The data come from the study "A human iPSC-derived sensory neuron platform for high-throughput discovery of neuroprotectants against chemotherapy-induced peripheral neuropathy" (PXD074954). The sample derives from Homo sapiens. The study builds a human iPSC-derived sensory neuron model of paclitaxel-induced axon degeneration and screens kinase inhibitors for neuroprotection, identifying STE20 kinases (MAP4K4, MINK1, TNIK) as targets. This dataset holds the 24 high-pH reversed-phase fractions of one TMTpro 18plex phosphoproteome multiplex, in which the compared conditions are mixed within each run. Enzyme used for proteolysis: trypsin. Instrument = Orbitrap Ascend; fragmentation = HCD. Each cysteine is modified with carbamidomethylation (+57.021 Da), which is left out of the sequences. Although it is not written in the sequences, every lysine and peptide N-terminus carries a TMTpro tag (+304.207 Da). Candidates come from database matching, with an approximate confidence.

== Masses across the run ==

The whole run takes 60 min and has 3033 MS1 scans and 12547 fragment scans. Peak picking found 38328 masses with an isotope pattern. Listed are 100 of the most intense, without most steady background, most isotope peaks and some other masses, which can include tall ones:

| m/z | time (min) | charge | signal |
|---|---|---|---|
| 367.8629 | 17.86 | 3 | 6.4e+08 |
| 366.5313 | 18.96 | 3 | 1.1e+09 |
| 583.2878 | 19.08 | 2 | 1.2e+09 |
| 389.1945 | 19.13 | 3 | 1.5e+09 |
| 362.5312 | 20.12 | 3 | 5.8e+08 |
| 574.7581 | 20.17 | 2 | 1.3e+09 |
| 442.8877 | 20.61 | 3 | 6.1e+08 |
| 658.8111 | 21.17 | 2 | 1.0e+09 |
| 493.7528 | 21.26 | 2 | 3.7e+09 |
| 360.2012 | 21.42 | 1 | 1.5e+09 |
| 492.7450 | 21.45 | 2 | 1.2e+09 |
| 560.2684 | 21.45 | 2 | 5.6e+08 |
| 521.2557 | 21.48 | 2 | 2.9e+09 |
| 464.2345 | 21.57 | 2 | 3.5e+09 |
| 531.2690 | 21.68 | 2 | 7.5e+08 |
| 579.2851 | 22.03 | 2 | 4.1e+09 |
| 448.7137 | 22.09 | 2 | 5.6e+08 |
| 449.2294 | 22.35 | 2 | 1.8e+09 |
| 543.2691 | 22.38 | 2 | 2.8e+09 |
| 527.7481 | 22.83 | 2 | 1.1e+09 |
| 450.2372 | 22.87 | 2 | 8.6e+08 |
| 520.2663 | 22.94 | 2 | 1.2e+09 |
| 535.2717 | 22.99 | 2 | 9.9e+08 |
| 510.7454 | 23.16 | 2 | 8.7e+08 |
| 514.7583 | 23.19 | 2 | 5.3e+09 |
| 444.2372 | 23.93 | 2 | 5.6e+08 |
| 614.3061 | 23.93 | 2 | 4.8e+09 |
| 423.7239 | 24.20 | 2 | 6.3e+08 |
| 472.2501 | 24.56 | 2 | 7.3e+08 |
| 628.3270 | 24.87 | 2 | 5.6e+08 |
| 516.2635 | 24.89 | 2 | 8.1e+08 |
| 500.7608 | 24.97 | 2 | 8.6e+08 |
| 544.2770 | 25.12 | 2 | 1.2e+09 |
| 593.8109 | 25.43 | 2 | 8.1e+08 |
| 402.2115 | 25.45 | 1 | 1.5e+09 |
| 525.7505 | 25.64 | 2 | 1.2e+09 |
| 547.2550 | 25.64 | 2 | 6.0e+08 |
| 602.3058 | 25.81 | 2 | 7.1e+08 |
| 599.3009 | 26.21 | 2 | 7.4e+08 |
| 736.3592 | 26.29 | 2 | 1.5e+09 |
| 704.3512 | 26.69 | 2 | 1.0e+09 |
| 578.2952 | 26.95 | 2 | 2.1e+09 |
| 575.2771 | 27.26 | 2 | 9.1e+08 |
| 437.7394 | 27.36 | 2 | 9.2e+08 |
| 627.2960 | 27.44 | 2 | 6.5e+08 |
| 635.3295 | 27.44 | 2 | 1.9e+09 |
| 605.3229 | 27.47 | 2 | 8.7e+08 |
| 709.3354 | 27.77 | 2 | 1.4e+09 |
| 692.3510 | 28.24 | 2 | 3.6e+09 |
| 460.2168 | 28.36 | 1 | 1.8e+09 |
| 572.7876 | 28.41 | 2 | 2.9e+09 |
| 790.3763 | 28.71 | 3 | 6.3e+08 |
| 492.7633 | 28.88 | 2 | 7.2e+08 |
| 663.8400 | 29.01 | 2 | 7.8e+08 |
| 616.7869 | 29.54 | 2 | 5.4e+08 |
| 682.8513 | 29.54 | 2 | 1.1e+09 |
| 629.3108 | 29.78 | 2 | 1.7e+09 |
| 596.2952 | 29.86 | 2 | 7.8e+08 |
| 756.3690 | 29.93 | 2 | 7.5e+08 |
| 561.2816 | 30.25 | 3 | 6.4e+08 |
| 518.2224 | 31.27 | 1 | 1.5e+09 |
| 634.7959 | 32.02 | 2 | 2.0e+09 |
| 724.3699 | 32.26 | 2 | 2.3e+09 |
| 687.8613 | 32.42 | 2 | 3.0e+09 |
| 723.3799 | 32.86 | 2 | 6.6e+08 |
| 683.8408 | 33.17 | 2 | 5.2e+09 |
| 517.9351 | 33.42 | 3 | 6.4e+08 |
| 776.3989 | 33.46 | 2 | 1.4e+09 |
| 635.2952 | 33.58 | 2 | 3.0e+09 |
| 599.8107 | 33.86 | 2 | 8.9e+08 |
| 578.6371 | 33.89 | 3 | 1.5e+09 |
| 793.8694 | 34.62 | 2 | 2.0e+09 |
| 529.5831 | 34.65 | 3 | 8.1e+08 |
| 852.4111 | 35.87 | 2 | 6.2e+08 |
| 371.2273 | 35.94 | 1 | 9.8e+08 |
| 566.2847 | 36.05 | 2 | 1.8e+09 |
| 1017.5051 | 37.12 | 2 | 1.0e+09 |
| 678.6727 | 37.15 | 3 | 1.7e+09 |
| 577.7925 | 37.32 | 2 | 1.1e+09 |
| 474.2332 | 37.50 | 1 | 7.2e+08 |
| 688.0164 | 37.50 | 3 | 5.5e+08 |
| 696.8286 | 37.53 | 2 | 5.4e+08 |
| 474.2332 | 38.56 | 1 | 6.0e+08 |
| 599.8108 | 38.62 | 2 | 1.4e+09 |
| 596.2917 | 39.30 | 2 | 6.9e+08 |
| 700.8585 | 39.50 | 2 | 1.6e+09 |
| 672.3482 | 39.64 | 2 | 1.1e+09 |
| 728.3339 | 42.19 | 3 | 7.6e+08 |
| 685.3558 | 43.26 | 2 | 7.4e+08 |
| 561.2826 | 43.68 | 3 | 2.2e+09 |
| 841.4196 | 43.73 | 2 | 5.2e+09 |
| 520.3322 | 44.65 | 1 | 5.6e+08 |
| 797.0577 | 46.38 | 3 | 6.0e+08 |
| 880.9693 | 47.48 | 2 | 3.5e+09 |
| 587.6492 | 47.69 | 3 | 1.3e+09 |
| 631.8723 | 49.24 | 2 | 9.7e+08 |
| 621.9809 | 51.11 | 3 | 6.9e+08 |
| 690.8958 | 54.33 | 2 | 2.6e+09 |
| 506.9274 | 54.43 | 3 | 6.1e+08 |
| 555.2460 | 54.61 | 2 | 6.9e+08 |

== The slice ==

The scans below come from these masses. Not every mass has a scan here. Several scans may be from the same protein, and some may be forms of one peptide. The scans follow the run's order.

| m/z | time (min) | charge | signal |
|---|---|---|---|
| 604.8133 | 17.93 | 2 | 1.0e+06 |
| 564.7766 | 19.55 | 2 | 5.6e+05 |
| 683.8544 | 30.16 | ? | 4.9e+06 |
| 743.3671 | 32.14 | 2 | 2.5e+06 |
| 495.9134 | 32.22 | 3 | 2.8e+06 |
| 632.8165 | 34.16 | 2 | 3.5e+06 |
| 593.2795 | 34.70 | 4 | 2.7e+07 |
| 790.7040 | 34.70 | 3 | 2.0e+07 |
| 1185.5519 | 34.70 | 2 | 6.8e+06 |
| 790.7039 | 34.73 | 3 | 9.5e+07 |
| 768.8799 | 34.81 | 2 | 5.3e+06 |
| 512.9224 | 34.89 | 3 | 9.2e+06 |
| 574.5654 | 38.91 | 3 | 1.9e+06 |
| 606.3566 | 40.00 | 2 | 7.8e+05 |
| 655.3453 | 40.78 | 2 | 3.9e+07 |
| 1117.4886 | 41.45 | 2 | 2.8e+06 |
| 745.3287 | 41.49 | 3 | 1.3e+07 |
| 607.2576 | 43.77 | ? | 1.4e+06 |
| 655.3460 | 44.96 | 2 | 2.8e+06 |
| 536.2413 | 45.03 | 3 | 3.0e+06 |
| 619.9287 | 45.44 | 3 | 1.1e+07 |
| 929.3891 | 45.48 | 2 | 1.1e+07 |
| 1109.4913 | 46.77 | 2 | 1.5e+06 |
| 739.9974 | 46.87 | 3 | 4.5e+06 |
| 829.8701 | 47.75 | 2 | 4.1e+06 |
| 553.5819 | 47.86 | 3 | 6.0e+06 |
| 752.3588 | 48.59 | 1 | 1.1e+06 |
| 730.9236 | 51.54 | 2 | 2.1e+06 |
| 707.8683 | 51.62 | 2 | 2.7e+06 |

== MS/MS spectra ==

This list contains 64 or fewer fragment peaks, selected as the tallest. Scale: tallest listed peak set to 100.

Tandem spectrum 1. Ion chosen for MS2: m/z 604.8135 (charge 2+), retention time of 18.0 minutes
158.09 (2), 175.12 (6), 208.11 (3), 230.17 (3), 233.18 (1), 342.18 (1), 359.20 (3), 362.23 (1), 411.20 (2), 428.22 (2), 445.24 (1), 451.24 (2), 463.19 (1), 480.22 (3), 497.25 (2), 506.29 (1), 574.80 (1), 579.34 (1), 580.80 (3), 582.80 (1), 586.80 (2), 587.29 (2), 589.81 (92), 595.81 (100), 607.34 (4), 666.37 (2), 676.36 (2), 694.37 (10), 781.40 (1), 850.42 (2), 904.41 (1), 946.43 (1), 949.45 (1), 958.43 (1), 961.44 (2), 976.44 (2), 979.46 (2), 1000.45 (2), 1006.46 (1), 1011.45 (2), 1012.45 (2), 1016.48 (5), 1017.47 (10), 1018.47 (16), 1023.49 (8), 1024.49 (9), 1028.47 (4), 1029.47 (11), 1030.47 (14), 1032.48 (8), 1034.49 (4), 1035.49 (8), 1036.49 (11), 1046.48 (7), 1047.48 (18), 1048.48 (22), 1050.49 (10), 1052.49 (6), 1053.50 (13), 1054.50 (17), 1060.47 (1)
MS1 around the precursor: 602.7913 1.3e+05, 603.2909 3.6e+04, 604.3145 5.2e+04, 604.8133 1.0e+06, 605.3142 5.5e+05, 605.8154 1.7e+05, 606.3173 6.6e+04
Candidate: GGSTSSS(-18.01)PSR, moderate
Source protein: Delta(14)-sterol reductase LBR (LBR, Q14739), if the peptide is right
Matched peaks:
ion	m/z
y1-NH3+	158.09
y1+	175.12
y3-NH3+	342.18
y3+	359.20
b1+	362.23
y4-NH3+	411.20
y4+	428.22
y5-H2O+	497.25
b3+	506.29
a4+	579.34
precursor-H2O++	595.81
b4+	607.34
a5+	666.37
b5-H2O+	676.36
b5+	694.37
b6+	781.40
b7+	850.42

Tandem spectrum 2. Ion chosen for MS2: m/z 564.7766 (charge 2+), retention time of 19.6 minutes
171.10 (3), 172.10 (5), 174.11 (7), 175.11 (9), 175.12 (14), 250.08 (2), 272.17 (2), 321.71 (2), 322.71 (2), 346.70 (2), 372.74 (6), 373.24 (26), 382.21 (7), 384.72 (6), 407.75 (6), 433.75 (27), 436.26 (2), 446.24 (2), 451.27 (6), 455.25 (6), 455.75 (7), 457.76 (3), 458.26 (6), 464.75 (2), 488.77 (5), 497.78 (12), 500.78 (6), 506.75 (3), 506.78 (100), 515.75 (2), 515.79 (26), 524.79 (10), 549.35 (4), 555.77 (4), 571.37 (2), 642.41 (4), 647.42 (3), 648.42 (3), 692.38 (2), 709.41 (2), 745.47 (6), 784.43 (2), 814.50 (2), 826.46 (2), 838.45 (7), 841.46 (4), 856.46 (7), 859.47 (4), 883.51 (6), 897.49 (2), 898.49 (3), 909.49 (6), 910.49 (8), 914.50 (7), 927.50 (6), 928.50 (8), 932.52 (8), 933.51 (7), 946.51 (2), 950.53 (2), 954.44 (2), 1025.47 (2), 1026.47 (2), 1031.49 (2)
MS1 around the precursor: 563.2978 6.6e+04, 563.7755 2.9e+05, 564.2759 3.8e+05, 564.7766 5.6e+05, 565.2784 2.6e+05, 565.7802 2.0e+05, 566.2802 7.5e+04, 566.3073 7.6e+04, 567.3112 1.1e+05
Candidate: not identified

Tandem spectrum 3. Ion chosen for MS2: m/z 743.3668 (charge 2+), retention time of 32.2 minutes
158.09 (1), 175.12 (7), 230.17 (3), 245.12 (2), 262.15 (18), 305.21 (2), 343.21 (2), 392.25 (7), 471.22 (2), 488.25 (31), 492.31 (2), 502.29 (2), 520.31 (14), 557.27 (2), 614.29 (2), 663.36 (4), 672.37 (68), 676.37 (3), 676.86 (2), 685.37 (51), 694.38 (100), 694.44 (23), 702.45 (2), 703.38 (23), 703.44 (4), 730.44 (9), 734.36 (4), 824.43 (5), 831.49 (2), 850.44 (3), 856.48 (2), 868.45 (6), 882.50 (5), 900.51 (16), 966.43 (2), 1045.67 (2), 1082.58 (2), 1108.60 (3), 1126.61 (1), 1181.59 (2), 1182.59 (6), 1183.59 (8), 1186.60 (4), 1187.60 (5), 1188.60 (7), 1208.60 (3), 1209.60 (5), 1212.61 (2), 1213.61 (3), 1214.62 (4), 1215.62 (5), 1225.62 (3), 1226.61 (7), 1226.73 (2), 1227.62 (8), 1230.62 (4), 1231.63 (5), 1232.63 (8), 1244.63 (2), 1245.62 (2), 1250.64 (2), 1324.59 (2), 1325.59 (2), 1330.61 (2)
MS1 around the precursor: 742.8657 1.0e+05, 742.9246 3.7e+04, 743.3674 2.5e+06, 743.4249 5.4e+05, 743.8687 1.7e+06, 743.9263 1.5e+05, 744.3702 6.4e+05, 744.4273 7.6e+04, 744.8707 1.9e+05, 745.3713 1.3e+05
Candidate: SQPLTS(+79.97)PESR, very high
Source protein: Utrophin (UTRN, P46939)
Matched peaks:
ion	m/z
y1-NH3+	158.09
y1+	175.12
y2-NH3+	245.12
y2+	262.15
intact tag	305.21
b1+	392.25
y4-NH3+	471.22
y4+	488.25
a2+	492.31
b2-H2O+	502.29
b2+	520.31
y5-H3PO4+	557.27
precursor-H3PO4++	694.38
a4+	702.45
b4+	730.44
precursor-H2O++	734.36
b5+	831.49
y8-H3PO4+	868.45
b6-H3PO4+	900.51
y8+	966.43
b8-H3PO4+	1126.61

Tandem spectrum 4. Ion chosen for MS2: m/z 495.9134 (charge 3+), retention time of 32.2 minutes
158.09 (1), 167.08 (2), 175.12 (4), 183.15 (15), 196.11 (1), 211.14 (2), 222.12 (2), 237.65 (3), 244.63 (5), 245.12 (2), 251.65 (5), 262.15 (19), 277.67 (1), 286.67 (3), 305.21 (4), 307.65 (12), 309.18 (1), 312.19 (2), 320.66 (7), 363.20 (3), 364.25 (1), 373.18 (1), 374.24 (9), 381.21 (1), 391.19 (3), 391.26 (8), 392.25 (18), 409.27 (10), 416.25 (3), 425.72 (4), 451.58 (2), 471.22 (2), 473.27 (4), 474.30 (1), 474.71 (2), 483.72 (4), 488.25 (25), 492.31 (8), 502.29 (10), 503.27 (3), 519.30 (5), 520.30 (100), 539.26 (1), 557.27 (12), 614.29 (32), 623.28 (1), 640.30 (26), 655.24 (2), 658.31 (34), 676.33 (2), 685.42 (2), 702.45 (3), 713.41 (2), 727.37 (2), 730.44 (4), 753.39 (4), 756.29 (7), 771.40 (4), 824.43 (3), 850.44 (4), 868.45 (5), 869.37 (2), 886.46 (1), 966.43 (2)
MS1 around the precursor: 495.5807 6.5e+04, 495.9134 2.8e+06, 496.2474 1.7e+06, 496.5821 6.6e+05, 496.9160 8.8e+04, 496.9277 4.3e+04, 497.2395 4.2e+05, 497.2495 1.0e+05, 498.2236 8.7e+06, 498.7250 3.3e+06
The same neutral mass as scan 3, in a different charge state and at about the same time. Recurring here: that scan's b1+, b2+, b4+, y1+, y2+, y4+ and y8+.
Candidate: SQPLTS(+79.97)PESR, very high
Source protein: Utrophin (UTRN, P46939)
Matched peaks:
ion	m/z
y1-NH3+	158.09
y1+	175.12
internal-PL-CO	183.15
internal-PL	211.14
y4++	244.63
y2-NH3+	245.12
y2+	262.15
intact tag	305.21
internal-PLT	312.19
a1+	364.25
y3-H2O+	373.18
y3+	391.19
b1+	392.25
y4-NH3+	471.22
y8-H2O++	474.71
y8++	483.72
y4+	488.25
a2+	492.31
b2-H2O+	502.29
b2-NH3+	503.27
b2+	520.30
y5-H3PO4+	557.27
y5+	655.24
y6-H3PO4+	658.31
a4+	702.45
b4-NH3+	713.41
b4+	730.44
y6+	756.29
y7-H3PO4+	771.40
y8-H3PO4+	868.45
y7+	869.37
y8+	966.43

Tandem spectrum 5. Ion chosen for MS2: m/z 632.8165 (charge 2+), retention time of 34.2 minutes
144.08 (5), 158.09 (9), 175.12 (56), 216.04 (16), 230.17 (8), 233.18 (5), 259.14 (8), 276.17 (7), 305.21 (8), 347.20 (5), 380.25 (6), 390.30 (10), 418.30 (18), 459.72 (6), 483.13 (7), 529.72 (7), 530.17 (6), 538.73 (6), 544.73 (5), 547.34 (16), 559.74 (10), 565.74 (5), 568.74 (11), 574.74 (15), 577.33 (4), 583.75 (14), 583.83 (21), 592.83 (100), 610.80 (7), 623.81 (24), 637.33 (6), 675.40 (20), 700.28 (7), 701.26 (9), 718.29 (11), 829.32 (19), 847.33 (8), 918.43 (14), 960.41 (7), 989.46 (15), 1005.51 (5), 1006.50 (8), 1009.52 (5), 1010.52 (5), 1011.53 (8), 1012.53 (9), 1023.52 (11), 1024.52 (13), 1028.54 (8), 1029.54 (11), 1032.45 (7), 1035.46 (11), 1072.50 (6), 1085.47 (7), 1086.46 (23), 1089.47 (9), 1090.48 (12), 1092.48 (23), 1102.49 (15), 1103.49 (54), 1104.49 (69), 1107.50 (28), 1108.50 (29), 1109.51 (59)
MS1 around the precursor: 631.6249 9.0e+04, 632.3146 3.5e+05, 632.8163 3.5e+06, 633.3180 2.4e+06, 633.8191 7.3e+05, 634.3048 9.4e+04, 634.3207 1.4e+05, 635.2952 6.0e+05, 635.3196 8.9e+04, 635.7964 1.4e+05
Candidate: IEQY(+79.97)ATR, very high
Source protein: Utrophin (UTRN, P46939)
Matched peaks:
ion	m/z
y1-NH3+	158.09
y1+	175.12
imm Y(ph)	216.04
y2-NH3+	259.14
y2+	276.17
intact tag	305.21
y3+	347.20
a1+	390.30
b1+	418.30
b2+	547.34
precursor-H3PO4++	583.83
precursor-H2O++	623.81
b3+	675.40
y5-H2O+	700.28
y5-NH3+	701.26
y5+	718.29
y6-H2O+	829.32
y6+	847.33
b4+	918.43
b5+	989.46
b6-H2O+	1072.50

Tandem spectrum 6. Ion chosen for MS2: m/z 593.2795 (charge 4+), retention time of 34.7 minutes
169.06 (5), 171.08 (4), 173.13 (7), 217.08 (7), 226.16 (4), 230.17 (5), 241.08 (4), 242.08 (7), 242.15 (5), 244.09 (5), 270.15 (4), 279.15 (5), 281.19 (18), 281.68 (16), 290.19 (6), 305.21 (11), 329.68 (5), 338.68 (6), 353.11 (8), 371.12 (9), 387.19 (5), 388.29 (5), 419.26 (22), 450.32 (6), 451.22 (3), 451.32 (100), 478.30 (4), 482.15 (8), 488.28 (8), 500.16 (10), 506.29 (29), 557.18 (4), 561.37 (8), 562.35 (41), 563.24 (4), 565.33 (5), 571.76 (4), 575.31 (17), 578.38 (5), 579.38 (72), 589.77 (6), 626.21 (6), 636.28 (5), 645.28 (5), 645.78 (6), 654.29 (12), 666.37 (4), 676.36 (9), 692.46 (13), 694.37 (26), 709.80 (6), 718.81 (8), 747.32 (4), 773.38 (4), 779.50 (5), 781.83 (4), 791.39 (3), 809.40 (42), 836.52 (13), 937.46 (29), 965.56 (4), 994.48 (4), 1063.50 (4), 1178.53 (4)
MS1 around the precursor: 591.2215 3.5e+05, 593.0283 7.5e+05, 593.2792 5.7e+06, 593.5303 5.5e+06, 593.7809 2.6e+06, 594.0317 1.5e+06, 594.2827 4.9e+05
Candidate: NSSTDQGS(+79.97)DEEGSLQK, very high
Source protein: General transcription factor 3C polypeptide 1 (GTF3C1, Q12789)
Matched peaks:
ion	m/z
internal-TD	217.08
y1++	226.16
internal-LQ	242.15
internal-DQ	244.09
y2-NH3++	281.68
y2++	290.19
intact tag	305.21
internal-EGSL	387.19
b1+	419.26
y1+	451.32
a2+	478.30
b2-H2O+	488.28
b2+	506.29
y2-H2O+	561.37
y2-NH3+	562.35
a3+	565.33
b3-H2O+	575.31
y2+	579.38
a4+	666.37
b4-H2O+	676.36
y3+	692.46
b4+	694.37
y4+	779.50
b5-H2O+	791.39
b5+	809.40
y5+	836.52
b6+	937.46
y6+	965.56
b7+	994.48
b8-H3PO4+	1063.50
b9-H3PO4+	1178.53

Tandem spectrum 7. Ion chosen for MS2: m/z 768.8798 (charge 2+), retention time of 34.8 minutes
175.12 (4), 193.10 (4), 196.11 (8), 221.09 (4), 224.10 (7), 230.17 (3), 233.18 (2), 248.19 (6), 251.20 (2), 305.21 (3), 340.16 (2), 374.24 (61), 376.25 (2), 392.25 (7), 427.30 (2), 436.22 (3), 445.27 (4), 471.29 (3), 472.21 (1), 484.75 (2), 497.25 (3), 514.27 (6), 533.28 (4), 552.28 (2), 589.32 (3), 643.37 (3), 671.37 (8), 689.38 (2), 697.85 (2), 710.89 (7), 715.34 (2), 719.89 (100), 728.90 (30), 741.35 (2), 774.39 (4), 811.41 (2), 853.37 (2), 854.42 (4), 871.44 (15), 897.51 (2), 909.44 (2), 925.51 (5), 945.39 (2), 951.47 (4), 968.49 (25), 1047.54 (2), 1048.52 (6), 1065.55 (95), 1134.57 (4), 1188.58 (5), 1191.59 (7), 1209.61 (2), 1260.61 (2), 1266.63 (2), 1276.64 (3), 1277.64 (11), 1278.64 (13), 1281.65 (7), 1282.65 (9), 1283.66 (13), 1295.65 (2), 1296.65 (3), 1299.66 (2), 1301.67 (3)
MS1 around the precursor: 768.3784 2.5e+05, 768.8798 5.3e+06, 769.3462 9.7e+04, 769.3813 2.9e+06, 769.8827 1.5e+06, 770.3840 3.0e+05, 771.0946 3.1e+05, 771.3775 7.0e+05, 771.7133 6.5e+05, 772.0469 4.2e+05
Candidate: S(+79.97)PPPPYPGNAR, very high
Source protein: Cysteine and tyrosine-rich protein 1 (CYYR1, Q96J86)
Matched peaks:
ion	m/z
y1+	175.12
intact tag	305.21
internal-PGNA	340.16
y8++	436.22
b2-H3PO4+	471.29
b1+	472.21
y9++	484.75
y5-NH3+	497.25
y5+	514.27
y10++	533.28
internal-PPPPY	552.28
precursor-H3PO4++	719.89
y7+	774.39
y8-NH3+	854.42
y8+	871.44
b6-H3PO4+	925.51
y9-NH3+	951.47
y9+	968.49
y10-NH3+	1048.52
y10+	1065.55

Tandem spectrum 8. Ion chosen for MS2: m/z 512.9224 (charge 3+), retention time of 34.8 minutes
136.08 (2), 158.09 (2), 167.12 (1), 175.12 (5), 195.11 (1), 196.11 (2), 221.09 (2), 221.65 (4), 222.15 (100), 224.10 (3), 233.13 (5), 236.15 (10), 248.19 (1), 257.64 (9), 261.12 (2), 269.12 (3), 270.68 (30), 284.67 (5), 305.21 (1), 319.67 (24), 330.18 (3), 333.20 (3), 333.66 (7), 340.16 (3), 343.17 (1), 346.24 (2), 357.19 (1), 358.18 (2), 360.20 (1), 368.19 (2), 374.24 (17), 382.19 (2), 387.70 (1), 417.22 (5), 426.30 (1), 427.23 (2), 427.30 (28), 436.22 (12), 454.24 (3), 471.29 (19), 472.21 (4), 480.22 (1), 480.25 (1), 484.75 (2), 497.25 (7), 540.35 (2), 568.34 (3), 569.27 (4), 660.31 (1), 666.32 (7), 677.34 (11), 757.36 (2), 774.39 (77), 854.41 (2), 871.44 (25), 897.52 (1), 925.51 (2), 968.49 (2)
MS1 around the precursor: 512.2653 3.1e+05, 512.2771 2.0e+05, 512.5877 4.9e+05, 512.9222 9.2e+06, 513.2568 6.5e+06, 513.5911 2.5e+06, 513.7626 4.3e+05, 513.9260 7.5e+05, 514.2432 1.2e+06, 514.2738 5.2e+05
Same neutral mass as scan 7, in a different charge state and at about the same time. Recurring here: that scan's b1+, y1+, y7+, y8+, y8++, y9+ and y9++.
Candidate: S(+79.97)PPPPYPGNAR, very high
Source protein: Cysteine and tyrosine-rich protein 1 (CYYR1, Q96J86)
Matched peaks:
ion	m/z
imm Y	136.08
y1-NH3+	158.09
internal-PP-CO	167.12
y1+	175.12
internal-PP	195.11
internal-PY-CO	233.13
y5++	257.64
internal-PY	261.12
internal-PGN	269.12
intact tag	305.21
internal-PGNA	340.16
y3-NH3+	343.17
internal-PPY	358.18
y3+	360.20
y7++	387.70
y4+	417.22
y8++	436.22
b2-H3PO4+	471.29
b1+	472.21
y9++	484.75
y5-NH3+	497.25
b3-H3PO4+	568.34
b2+	569.27
y6-NH3+	660.31
b3+	666.32
y6+	677.34
y7-NH3+	757.36
y7+	774.39
y8-NH3+	854.41
y8+	871.44
b6-H3PO4+	925.51
y9+	968.49

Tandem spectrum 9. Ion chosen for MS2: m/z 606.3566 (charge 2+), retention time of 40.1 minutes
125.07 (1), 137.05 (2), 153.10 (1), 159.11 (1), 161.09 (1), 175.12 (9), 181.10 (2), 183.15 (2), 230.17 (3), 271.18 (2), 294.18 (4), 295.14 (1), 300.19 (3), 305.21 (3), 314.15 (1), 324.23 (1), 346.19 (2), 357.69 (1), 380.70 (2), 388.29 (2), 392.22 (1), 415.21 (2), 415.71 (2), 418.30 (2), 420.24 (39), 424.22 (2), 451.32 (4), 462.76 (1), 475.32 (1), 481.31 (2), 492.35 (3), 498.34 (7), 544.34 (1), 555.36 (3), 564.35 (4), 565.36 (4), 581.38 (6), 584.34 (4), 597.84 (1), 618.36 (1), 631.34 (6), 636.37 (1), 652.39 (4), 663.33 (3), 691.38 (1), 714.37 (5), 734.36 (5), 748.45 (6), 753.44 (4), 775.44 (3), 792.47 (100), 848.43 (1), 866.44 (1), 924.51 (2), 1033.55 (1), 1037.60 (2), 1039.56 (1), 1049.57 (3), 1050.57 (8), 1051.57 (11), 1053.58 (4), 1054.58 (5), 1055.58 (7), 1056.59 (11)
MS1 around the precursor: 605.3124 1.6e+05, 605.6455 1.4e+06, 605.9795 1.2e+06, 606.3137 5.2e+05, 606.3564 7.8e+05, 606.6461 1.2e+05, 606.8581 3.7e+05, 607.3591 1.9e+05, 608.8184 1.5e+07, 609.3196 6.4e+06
Candidate: DPNT(-18.01)PIIR, high
Source protein: Frizzled-3 (FZD3, Q9NPG1)
Matched peaks:
ion	m/z
internal-T(-18.01)P-CO	153.10
y1+	175.12
internal-T(-18.01)P	181.10
y2-NH3+	271.18
internal-T(-18.01)PI	294.18
internal-PNT(-18.01)	295.14
intact tag	305.21
internal-PII	324.23
b1+	420.24
y4-NH3+	481.31
y4+	498.34
y5-NH3+	564.35
y5+	581.38
precursor-NH3++	597.84
internal-PNT(-18.01)PII	618.36
b3+	631.34
b4+	714.37
y7-NH3+	775.44
y7+	792.47
b6+	924.51
b7+	1037.60

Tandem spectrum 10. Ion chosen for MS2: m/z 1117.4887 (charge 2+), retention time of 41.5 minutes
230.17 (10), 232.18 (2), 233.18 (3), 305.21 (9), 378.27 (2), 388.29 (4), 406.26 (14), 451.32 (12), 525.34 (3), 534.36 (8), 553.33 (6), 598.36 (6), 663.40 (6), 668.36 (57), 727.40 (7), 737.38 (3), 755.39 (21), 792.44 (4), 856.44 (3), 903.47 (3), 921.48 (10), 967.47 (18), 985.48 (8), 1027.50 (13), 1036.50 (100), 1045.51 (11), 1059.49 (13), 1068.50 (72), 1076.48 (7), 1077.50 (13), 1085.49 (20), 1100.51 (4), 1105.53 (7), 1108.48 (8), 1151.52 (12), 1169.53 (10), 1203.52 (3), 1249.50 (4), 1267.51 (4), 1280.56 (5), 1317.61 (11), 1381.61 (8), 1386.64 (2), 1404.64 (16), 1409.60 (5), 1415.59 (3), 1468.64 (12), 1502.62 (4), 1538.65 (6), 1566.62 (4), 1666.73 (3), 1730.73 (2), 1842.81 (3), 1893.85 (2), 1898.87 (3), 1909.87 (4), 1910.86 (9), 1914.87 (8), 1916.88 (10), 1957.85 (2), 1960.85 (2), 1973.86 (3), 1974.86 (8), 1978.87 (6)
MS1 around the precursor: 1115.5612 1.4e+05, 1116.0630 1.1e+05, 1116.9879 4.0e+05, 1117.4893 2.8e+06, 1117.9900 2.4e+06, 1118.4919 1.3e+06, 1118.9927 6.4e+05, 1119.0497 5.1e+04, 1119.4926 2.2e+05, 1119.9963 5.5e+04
Candidate: TFDSPDS(+79.97)DEEEM(+15.99)K, very high
Source protein: Uncharacterized protein C19orf44 (C19orf44, Q9H6X5)
Matched peaks:
ion	m/z
intact tag	305.21
a1+	378.27
b1+	406.26
y1+	451.32
a2+	525.34
y2-CH4SO+	534.36
b2+	553.33
y2+	598.36
y3-CH4SO+	663.40
b3+	668.36
y3+	727.40
b4-H2O+	737.38
b4+	755.39
y4-CH4SO+	792.44
y4+	856.44
y5-CH4SO+	921.48
b6+	967.47
y5+	985.48
b7-H3PO4+	1036.50
precursor-H3PO4++	1068.50
precursor-CH4SO++	1085.49
y6+	1100.51
precursor-H2O++	1108.48
b8-H3PO4+	1151.52
y7-H3PO4+	1169.53
y7-CH4SO+	1203.52
b8+	1249.50
y7+	1267.51
b9-H3PO4+	1280.56
y9-H3PO4+	1381.61
b10-H3PO4+	1409.60
y9-CH4SO+	1415.59
y10-H3PO4+	1468.64
y10-CH4SO+	1502.62
b11-H3PO4+	1538.65
y10+	1566.62
y12-H3PO4+	1730.73

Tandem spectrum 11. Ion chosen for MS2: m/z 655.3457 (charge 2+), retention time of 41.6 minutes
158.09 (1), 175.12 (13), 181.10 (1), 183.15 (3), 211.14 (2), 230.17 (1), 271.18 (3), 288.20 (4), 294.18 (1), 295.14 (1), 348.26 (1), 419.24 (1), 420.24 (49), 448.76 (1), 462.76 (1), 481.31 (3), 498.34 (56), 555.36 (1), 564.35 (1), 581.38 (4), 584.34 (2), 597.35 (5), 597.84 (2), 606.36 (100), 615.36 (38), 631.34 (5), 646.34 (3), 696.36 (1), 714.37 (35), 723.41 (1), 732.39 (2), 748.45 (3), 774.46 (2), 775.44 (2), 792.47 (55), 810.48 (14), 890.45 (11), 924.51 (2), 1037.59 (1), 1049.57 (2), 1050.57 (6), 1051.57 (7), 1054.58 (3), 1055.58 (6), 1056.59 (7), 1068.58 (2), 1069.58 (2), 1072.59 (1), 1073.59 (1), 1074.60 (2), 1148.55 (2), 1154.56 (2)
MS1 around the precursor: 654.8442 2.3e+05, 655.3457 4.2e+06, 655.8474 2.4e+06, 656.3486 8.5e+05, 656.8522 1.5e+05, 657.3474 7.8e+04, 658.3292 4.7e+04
Against scan 9, this peptide measures about 97.98 Da heavier. Recurring here: scan 9's b1+, b3+, y1+ and y4+. Shifted by that mass: scan 9's y7+ to 890.45.
Candidate: DPNT(+79.97)PIIR, very high
Source protein: Frizzled-3 (FZD3, Q9NPG1)
Matched peaks:
ion	m/z
y1-NH3+	158.09
y1+	175.12
internal-PI-CO	183.15
internal-PI	211.14
y2-NH3+	271.18
y2+	288.20
b1+	420.24
y4-NH3+	481.31
y4+	498.34
y5-H3PO4+	581.38
precursor-H3PO4++	606.36
b3+	631.34
precursor-H2O++	646.34
b4-H3PO4+	714.37
y7-H3PO4+	792.47
y7+	890.45
b6-H3PO4+	924.51
b7-H3PO4+	1037.59

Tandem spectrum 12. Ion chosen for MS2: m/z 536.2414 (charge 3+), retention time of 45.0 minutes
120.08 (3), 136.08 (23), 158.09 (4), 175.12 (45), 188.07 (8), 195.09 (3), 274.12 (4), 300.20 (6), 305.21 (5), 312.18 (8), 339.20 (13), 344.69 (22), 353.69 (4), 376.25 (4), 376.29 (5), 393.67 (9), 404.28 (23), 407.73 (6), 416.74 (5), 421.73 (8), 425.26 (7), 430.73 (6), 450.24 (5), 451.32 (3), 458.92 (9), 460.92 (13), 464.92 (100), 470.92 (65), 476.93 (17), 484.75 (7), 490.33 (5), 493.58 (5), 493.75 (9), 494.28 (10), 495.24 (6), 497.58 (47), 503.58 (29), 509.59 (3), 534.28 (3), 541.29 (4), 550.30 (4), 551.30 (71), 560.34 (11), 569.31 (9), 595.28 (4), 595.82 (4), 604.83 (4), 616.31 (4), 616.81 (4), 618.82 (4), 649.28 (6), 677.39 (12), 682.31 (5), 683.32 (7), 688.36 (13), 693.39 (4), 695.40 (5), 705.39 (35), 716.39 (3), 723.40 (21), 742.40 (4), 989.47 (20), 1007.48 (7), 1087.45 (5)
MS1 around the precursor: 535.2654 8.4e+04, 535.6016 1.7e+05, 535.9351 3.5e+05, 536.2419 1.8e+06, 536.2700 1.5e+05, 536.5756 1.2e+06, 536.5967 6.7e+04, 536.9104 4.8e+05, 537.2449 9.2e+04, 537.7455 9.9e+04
Candidate: VSS(+79.97)YHGS(+79.97)LHR, low; VS(+79.97)SYHGS(+79.97)LHR, low
The fragments leave the site open.
Source protein: Frizzled-3 (FZD3, Q9NPG1)
Matched peaks for the leading candidate:
ion	m/z
imm Y	136.08
y1-NH3+	158.09
y1+	175.12
intact tag	305.21
y2+	312.18
y6-H3PO4++	344.69
a1+	376.29
y6++	393.67
b1+	404.28
y3+	425.26
b5-H3PO4++	430.73
y4-H3PO4+	494.28
precursor-H3PO4+++	503.58
y5-H3PO4+	551.30
b3-H3PO4+	560.34
y5+	649.28
y6-H3PO4+	688.36
b4-H3PO4+	723.40

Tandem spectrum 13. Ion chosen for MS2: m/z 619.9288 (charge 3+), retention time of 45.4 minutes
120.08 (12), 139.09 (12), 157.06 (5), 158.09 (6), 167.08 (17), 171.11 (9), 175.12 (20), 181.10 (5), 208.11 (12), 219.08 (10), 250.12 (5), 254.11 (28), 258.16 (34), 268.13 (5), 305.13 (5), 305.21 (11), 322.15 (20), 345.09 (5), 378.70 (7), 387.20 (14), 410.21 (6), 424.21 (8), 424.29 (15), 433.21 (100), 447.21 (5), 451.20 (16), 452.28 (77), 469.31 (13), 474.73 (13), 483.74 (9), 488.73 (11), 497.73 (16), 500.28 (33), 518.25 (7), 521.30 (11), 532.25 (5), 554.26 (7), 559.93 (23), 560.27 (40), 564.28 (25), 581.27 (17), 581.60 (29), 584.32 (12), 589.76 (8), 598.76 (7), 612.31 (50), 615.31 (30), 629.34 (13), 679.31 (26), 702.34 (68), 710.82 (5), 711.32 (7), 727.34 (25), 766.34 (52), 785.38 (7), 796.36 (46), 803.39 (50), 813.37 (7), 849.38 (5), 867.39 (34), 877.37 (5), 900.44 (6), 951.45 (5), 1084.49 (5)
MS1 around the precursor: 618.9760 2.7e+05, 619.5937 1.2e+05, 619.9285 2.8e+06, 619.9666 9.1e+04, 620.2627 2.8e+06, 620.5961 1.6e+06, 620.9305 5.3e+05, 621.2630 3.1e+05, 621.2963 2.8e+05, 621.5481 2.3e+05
Candidate: FCDS(+79.97)PTSDLEM(+15.99)R, very high
Source protein: Zinc finger protein 609 (ZNF609, O15014)
Matched peaks:
ion	m/z
imm F	120.08
y1-NH3+	158.09
y1+	175.12
y2-CH4SO+	258.16
y2-NH3+	305.13
intact tag	305.21
y2+	322.15
y3-CH4SO+	387.20
a1+	424.29
y3+	451.20
b1+	452.28
y4-CH4SO+	500.28
y4+	564.28
a2+	584.32
b2+	612.31
y5-CH4SO+	615.31
y5+	679.31
y6-CH4SO+	702.34
b3+	727.34
y6+	766.34
b4-H3PO4+	796.36
y7-CH4SO+	803.39
y7-H2O+	849.38
y7+	867.39
y8-CH4SO+	900.44

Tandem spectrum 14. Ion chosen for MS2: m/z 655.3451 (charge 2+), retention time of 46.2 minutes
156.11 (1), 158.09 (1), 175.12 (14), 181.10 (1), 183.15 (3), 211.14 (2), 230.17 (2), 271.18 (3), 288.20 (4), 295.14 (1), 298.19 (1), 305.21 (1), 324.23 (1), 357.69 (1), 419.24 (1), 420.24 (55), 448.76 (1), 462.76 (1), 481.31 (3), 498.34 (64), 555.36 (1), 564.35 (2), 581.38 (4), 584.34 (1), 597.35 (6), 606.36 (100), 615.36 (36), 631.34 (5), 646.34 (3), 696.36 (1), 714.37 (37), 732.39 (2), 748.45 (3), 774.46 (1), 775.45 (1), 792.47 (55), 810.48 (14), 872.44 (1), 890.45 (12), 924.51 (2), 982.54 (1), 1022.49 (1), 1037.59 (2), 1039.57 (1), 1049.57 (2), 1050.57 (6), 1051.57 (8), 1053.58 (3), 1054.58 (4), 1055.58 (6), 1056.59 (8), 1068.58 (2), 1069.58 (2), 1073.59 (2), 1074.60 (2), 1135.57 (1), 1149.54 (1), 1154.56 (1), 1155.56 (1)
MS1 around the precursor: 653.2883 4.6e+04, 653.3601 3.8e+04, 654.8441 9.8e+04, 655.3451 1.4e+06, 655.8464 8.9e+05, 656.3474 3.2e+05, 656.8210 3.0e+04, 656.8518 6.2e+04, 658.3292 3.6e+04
Same precursor as scan 11, but 5 min later. Recurring here: scan 11's b1+, b3+, y1+, y2+, y4+ and y7+.
Candidate: DPNT(+79.97)PIIR, very high
Source protein: Frizzled-3 (FZD3, Q9NPG1)
Matched peaks:
ion	m/z
y1-NH3+	158.09
y1+	175.12
internal-PI-CO	183.15
internal-PI	211.14
y2-NH3+	271.18
y2+	288.20
intact tag	305.21
internal-PII	324.23
b1+	420.24
y4-NH3+	481.31
y4+	498.34
y5-H3PO4+	581.38
precursor-H3PO4++	606.36
b3+	631.34
precursor-H2O++	646.34
b4-H3PO4+	714.37
y7-H3PO4+	792.47
y7-H2O+	872.44
y7+	890.45
b6-H3PO4+	924.51
b6+	1022.49
b7-H3PO4+	1037.59
b7+	1135.57

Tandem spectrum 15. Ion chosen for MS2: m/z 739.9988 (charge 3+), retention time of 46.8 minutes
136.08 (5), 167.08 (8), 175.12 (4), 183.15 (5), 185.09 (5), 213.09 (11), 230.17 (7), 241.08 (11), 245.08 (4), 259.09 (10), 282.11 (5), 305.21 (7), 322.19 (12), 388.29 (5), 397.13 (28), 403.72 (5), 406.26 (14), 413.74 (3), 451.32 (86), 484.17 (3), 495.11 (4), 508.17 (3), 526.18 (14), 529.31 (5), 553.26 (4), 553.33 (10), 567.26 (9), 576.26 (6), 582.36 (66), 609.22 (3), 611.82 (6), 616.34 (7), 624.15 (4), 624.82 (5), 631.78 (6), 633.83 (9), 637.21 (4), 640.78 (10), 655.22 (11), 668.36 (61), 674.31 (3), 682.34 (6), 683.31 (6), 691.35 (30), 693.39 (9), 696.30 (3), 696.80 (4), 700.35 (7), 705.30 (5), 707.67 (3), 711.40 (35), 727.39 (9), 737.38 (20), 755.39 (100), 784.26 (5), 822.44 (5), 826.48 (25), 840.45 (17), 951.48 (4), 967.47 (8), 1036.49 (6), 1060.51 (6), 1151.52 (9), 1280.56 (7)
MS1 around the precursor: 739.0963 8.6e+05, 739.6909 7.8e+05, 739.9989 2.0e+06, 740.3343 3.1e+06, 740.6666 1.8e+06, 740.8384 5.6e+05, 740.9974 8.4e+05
Compared with scan 10, the neutral mass is about 15.99 Da lighter. Recurring here: scan 10's b1+, b2+, b3+, b4+, b6+ and y1+. Shifted by that mass: that scan's y2+ to 582.36, y3+ to 711.40, y4+ to 840.45.
Candidate: TFDSPDS(+79.97)DEEEMK, very high
Source protein: Uncharacterized protein C19orf44 (C19orf44, Q9H6X5)
Matched peaks:
ion	m/z
internal-SP-H2O	167.08
internal-SP	185.09
internal-PD	213.09
internal-EE-H2O	241.08
internal-DE	245.08
internal-EE	259.09
intact tag	305.21
b1+	406.26
y1+	451.32
internal-PDS(+79.97)D	495.11
b2+	553.33
y2+	582.36
internal-PDS(+79.97)DE	624.15
b3+	668.36
y9-H3PO4++	683.31
y3-H2O+	693.39
y3+	711.40
a4+	727.39
b4-H2O+	737.38
b4+	755.39
y4-H2O+	822.44
y4+	840.45
y5-H2O+	951.48
b6+	967.47
b7-H3PO4+	1036.49
b8-H3PO4+	1151.52
b9-H3PO4+	1280.56

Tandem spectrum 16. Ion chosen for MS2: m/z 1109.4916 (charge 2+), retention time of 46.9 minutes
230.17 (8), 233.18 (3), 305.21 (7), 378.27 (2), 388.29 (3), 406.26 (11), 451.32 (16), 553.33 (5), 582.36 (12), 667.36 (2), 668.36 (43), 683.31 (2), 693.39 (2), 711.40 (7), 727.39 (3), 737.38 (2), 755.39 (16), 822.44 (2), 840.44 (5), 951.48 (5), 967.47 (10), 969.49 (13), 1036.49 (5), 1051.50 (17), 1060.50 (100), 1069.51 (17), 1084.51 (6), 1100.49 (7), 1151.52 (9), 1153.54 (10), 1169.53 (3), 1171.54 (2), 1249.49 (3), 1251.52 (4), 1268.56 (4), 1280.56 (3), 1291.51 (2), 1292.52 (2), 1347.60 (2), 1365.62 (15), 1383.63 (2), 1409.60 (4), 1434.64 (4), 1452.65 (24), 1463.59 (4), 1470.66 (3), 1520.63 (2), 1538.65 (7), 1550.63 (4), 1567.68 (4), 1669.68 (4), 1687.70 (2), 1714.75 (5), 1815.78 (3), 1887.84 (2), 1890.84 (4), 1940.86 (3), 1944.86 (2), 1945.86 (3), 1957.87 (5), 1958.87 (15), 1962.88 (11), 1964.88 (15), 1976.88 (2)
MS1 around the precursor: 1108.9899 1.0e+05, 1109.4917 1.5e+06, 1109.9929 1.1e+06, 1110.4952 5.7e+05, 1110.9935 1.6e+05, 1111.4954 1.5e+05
Same neutral mass as scan 15, in a different charge state and at about the same time. Shared peaks include scan 15's b2+, b3+, b4+, b6+, y1+, y2+, y3+ and y4+.
Candidate: TFDSPDS(+79.97)DEEEMK, very high
Source protein: Uncharacterized protein C19orf44 (C19orf44, Q9H6X5)
Matched peaks:
ion	m/z
intact tag	305.21
a1+	378.27
b1+	406.26
y1+	451.32
b2+	553.33
y2+	582.36
b3+	668.36
y9-H3PO4++	683.31
y3-H2O+	693.39
y3+	711.40
a4+	727.39
b4-H2O+	737.38
b4+	755.39
y4-H2O+	822.44
y4+	840.44
y5-H2O+	951.48
b6+	967.47
y5+	969.49
b7-H3PO4+	1036.49
precursor-H3PO4++	1060.50
y6+	1084.51
precursor-H2O++	1100.49
b8-H3PO4+	1151.52
y7-H3PO4+	1153.54
b8+	1249.49
y7+	1251.52
y8-H3PO4+	1268.56
b9-H3PO4+	1280.56
y9-H3PO4+	1365.62
b10-H3PO4+	1409.60
y10-H3PO4+	1452.65
y9+	1463.59
b11-H3PO4+	1538.65
y10+	1550.63
y11-H3PO4+	1567.68
b12-H3PO4+	1669.68
y12-H3PO4+	1714.75

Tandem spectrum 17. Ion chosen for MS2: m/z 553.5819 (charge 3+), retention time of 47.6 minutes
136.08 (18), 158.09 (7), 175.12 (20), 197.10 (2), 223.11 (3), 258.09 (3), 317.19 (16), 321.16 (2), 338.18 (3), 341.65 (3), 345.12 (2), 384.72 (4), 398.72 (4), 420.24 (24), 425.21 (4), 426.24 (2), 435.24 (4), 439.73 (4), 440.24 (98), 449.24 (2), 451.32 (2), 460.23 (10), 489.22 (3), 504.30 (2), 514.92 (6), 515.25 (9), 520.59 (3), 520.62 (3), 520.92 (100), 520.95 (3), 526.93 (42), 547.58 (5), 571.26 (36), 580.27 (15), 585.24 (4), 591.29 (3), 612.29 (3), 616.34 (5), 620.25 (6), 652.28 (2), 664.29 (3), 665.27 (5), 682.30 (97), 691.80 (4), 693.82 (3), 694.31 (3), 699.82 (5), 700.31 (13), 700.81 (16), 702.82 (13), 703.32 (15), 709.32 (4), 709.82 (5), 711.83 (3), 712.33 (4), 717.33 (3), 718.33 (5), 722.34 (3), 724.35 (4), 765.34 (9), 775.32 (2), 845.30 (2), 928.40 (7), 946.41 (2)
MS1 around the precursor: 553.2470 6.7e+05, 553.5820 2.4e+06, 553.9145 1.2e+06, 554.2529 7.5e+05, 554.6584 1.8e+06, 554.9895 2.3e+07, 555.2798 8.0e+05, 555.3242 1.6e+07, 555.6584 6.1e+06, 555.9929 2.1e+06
Candidate: DGRYT(+79.97)PCSYR, very high
Source protein: Frizzled-3 (FZD3, Q9NPG1)
Matched peaks:
ion	m/z
imm Y	136.08
y1-NH3+	158.09
y1+	175.12
internal-PC	258.09
b3++	317.19
y2-NH3+	321.16
y2+	338.18
y5++	341.65
internal-PCS	345.12
b4++	398.72
b1+	420.24
y3+	425.21
b5-H3PO4++	440.24
b5++	489.22
precursor-H3PO4+++	520.92
precursor-H2O+++	547.58
y9-H3PO4++	571.26
y4+	585.24
b8-H3PO4++	612.29
b3-NH3+	616.34
y9++	620.25
b8-H2O++	652.28
y5-H2O+	664.29
y5-NH3+	665.27
y5+	682.30
b9-H3PO4++	693.82
y6-H3PO4+	765.34
y6-H2O+	845.30
y7-H3PO4+	928.40

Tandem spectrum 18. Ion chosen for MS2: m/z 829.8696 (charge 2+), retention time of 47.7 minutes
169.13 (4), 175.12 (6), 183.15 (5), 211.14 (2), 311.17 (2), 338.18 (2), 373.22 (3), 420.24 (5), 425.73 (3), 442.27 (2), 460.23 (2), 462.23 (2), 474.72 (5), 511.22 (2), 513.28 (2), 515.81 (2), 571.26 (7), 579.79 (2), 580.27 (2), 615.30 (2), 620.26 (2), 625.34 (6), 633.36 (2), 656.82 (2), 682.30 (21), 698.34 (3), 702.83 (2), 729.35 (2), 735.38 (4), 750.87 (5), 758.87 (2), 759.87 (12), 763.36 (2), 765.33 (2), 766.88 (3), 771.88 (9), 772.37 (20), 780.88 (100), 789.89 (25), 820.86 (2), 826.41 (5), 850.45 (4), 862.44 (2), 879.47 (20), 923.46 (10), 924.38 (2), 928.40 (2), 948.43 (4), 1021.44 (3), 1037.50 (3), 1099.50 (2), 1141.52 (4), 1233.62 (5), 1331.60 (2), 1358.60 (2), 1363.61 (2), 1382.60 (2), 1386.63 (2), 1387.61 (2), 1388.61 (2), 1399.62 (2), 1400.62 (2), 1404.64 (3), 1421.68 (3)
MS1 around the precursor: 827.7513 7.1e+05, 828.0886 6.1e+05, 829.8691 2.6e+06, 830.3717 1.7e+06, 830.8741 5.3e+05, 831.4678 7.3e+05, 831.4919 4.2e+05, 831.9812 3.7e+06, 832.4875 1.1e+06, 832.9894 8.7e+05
The same neutral mass as scan 17, at another charge and at about the same time. Recurring here: scan 17's b1+, y1+, y2+, y5+ and y9++.
Candidate: DGRYT(+79.97)PCSYR, very high
Source protein: Frizzled-3 (FZD3, Q9NPG1)
Matched peaks:
ion	m/z
y1+	175.12
y2+	338.18
b1+	420.24
y9-H3PO4++	571.26
y9++	620.26
b3+	633.36
y5+	682.30
y6-H3PO4+	765.33
precursor-H3PO4++	780.88
precursor-H2O++	820.86
b5-H3PO4+	879.47
y7-H3PO4+	928.40
y9-H3PO4+	1141.52

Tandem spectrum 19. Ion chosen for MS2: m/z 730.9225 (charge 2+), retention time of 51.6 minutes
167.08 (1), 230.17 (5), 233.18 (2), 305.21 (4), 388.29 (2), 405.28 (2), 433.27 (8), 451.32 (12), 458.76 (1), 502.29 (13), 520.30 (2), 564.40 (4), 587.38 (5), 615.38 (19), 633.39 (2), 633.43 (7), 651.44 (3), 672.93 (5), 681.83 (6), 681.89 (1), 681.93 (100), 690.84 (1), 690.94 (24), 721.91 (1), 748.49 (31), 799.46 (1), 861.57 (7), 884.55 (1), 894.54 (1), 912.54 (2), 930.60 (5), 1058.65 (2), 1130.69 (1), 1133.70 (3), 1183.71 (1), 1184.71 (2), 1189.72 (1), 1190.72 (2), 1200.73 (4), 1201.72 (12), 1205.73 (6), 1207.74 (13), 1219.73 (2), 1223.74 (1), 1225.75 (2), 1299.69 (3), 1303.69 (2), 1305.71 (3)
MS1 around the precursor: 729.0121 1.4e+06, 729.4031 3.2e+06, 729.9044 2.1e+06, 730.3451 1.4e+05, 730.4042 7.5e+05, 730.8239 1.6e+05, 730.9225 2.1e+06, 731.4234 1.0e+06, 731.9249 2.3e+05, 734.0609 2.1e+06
Candidate: QS(+79.97)LPSLK, very high
Source protein: Utrophin (UTRN, P46939)
Matched peaks:
ion	m/z
intact tag	305.21
a1+	405.28
b1+	433.27
y1+	451.32
b2-H3PO4+	502.29
y2+	564.40
b3-H3PO4+	615.38
y3-H2O+	633.43
y3+	651.44
precursor-H3PO4++	681.93
precursor-H2O++	721.91
y4+	748.49
b5-H3PO4+	799.46
y5+	861.57
y6-H3PO4+	930.60

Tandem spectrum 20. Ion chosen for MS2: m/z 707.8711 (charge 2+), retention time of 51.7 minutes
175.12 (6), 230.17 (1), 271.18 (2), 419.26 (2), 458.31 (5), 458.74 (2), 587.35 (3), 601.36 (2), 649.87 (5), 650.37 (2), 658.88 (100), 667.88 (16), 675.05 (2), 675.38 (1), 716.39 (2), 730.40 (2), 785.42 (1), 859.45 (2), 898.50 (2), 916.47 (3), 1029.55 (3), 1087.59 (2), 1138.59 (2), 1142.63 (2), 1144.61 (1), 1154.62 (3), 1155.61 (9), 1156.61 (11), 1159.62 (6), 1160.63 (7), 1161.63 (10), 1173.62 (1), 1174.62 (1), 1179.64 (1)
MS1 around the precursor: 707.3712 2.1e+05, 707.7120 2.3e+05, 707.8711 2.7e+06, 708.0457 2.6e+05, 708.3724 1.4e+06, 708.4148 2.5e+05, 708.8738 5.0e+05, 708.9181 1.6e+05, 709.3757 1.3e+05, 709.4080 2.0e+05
Candidate: NLS(+79.97)EEGLLR, high
Source protein: General transcription factor 3C polypeptide 1 (GTF3C1, Q12789)
Matched peaks:
ion	m/z
y1+	175.12
y2-NH3+	271.18
b1+	419.26
y4+	458.31
y5+	587.35
b3-H3PO4+	601.36
precursor-H3PO4++	658.88
y6+	716.39
b4-H3PO4+	730.40
y7-H3PO4+	785.42
b5-H3PO4+	859.45
y8-H3PO4+	898.50
b6-H3PO4+	916.47
b7-H3PO4+	1029.55
b8-H3PO4+	1142.63

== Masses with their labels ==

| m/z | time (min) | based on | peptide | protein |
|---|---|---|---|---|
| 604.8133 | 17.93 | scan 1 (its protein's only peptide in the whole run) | GGSTSSS(-18.01)PSR (uncertain) | LBR, if the peptide is right (rests on one peptide) |
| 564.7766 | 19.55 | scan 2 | not assigned | - |
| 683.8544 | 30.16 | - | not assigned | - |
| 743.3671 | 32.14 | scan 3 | SQPLTS(+79.97)PESR | UTRN |
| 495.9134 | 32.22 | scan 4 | SQPLTS(+79.97)PESR | UTRN |
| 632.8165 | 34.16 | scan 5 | IEQY(+79.97)ATR | UTRN |
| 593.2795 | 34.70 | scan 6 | NSSTDQGS(+79.97)DEEGSLQK | GTF3C1 |
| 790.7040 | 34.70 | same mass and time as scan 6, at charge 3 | NSSTDQGS(+79.97)DEEGSLQK | GTF3C1 |
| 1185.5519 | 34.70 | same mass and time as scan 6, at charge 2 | NSSTDQGS(+79.97)DEEGSLQK | GTF3C1 |
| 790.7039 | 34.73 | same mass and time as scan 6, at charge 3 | NSSTDQGS(+79.97)DEEGSLQK | GTF3C1 |
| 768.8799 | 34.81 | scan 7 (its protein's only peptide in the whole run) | S(+79.97)PPPPYPGNAR | CYYR1 (rests on one peptide) |
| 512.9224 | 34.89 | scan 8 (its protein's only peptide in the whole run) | S(+79.97)PPPPYPGNAR | CYYR1 (rests on one peptide) |
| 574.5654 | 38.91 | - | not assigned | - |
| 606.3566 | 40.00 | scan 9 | DPNT(-18.01)PIIR | FZD3 |
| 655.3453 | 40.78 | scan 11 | DPNT(+79.97)PIIR | FZD3 |
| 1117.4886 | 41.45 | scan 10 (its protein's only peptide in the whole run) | TFDSPDS(+79.97)DEEEM(+15.99)K | C19orf44 (rests on one peptide) |
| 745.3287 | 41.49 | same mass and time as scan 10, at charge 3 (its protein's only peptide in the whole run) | TFDSPDS(+79.97)DEEEM(+15.99)K | C19orf44 (rests on one peptide) |
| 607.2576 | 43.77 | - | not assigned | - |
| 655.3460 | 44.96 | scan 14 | DPNT(+79.97)PIIR | FZD3 |
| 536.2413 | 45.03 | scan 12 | VSS(+79.97)YHGS(+79.97)LHR (site uncertain) | FZD3 |
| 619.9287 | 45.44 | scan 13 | FCDS(+79.97)PTSDLEM(+15.99)R | ZNF609 |
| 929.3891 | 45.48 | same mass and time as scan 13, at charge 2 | FCDS(+79.97)PTSDLEM(+15.99)R | ZNF609 |
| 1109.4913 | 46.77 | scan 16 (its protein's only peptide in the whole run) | TFDSPDS(+79.97)DEEEMK | C19orf44 (rests on one peptide) |
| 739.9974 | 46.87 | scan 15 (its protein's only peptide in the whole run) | TFDSPDS(+79.97)DEEEMK | C19orf44 (rests on one peptide) |
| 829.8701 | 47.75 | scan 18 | DGRYT(+79.97)PCSYR | FZD3 |
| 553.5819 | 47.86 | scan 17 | DGRYT(+79.97)PCSYR | FZD3 |
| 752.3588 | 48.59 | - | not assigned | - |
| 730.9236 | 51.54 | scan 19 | QS(+79.97)LPSLK | UTRN |
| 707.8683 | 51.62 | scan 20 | NLS(+79.97)EEGLLR | GTF3C1 |

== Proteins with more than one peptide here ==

- Scans 3, 4, 5 and 19: 3 peptides of Utrophin (UTRN, P46939). These scans cover residues 832-838, 1400-1409 and 3194-3200 of its 3433 residues.
- Scans 6 and 20: 2 peptides of General transcription factor 3C polypeptide 1 (GTF3C1, Q12789). These scans cover residues 665-673 and 1061-1076 of its 2109 residues.
- Scans 9, 11, 12, 14, 17 and 18: 3 peptides of Frizzled-3 (FZD3, Q9NPG1). These scans cover residues 539-546, 582-591 and 594-603 of its 666 residues.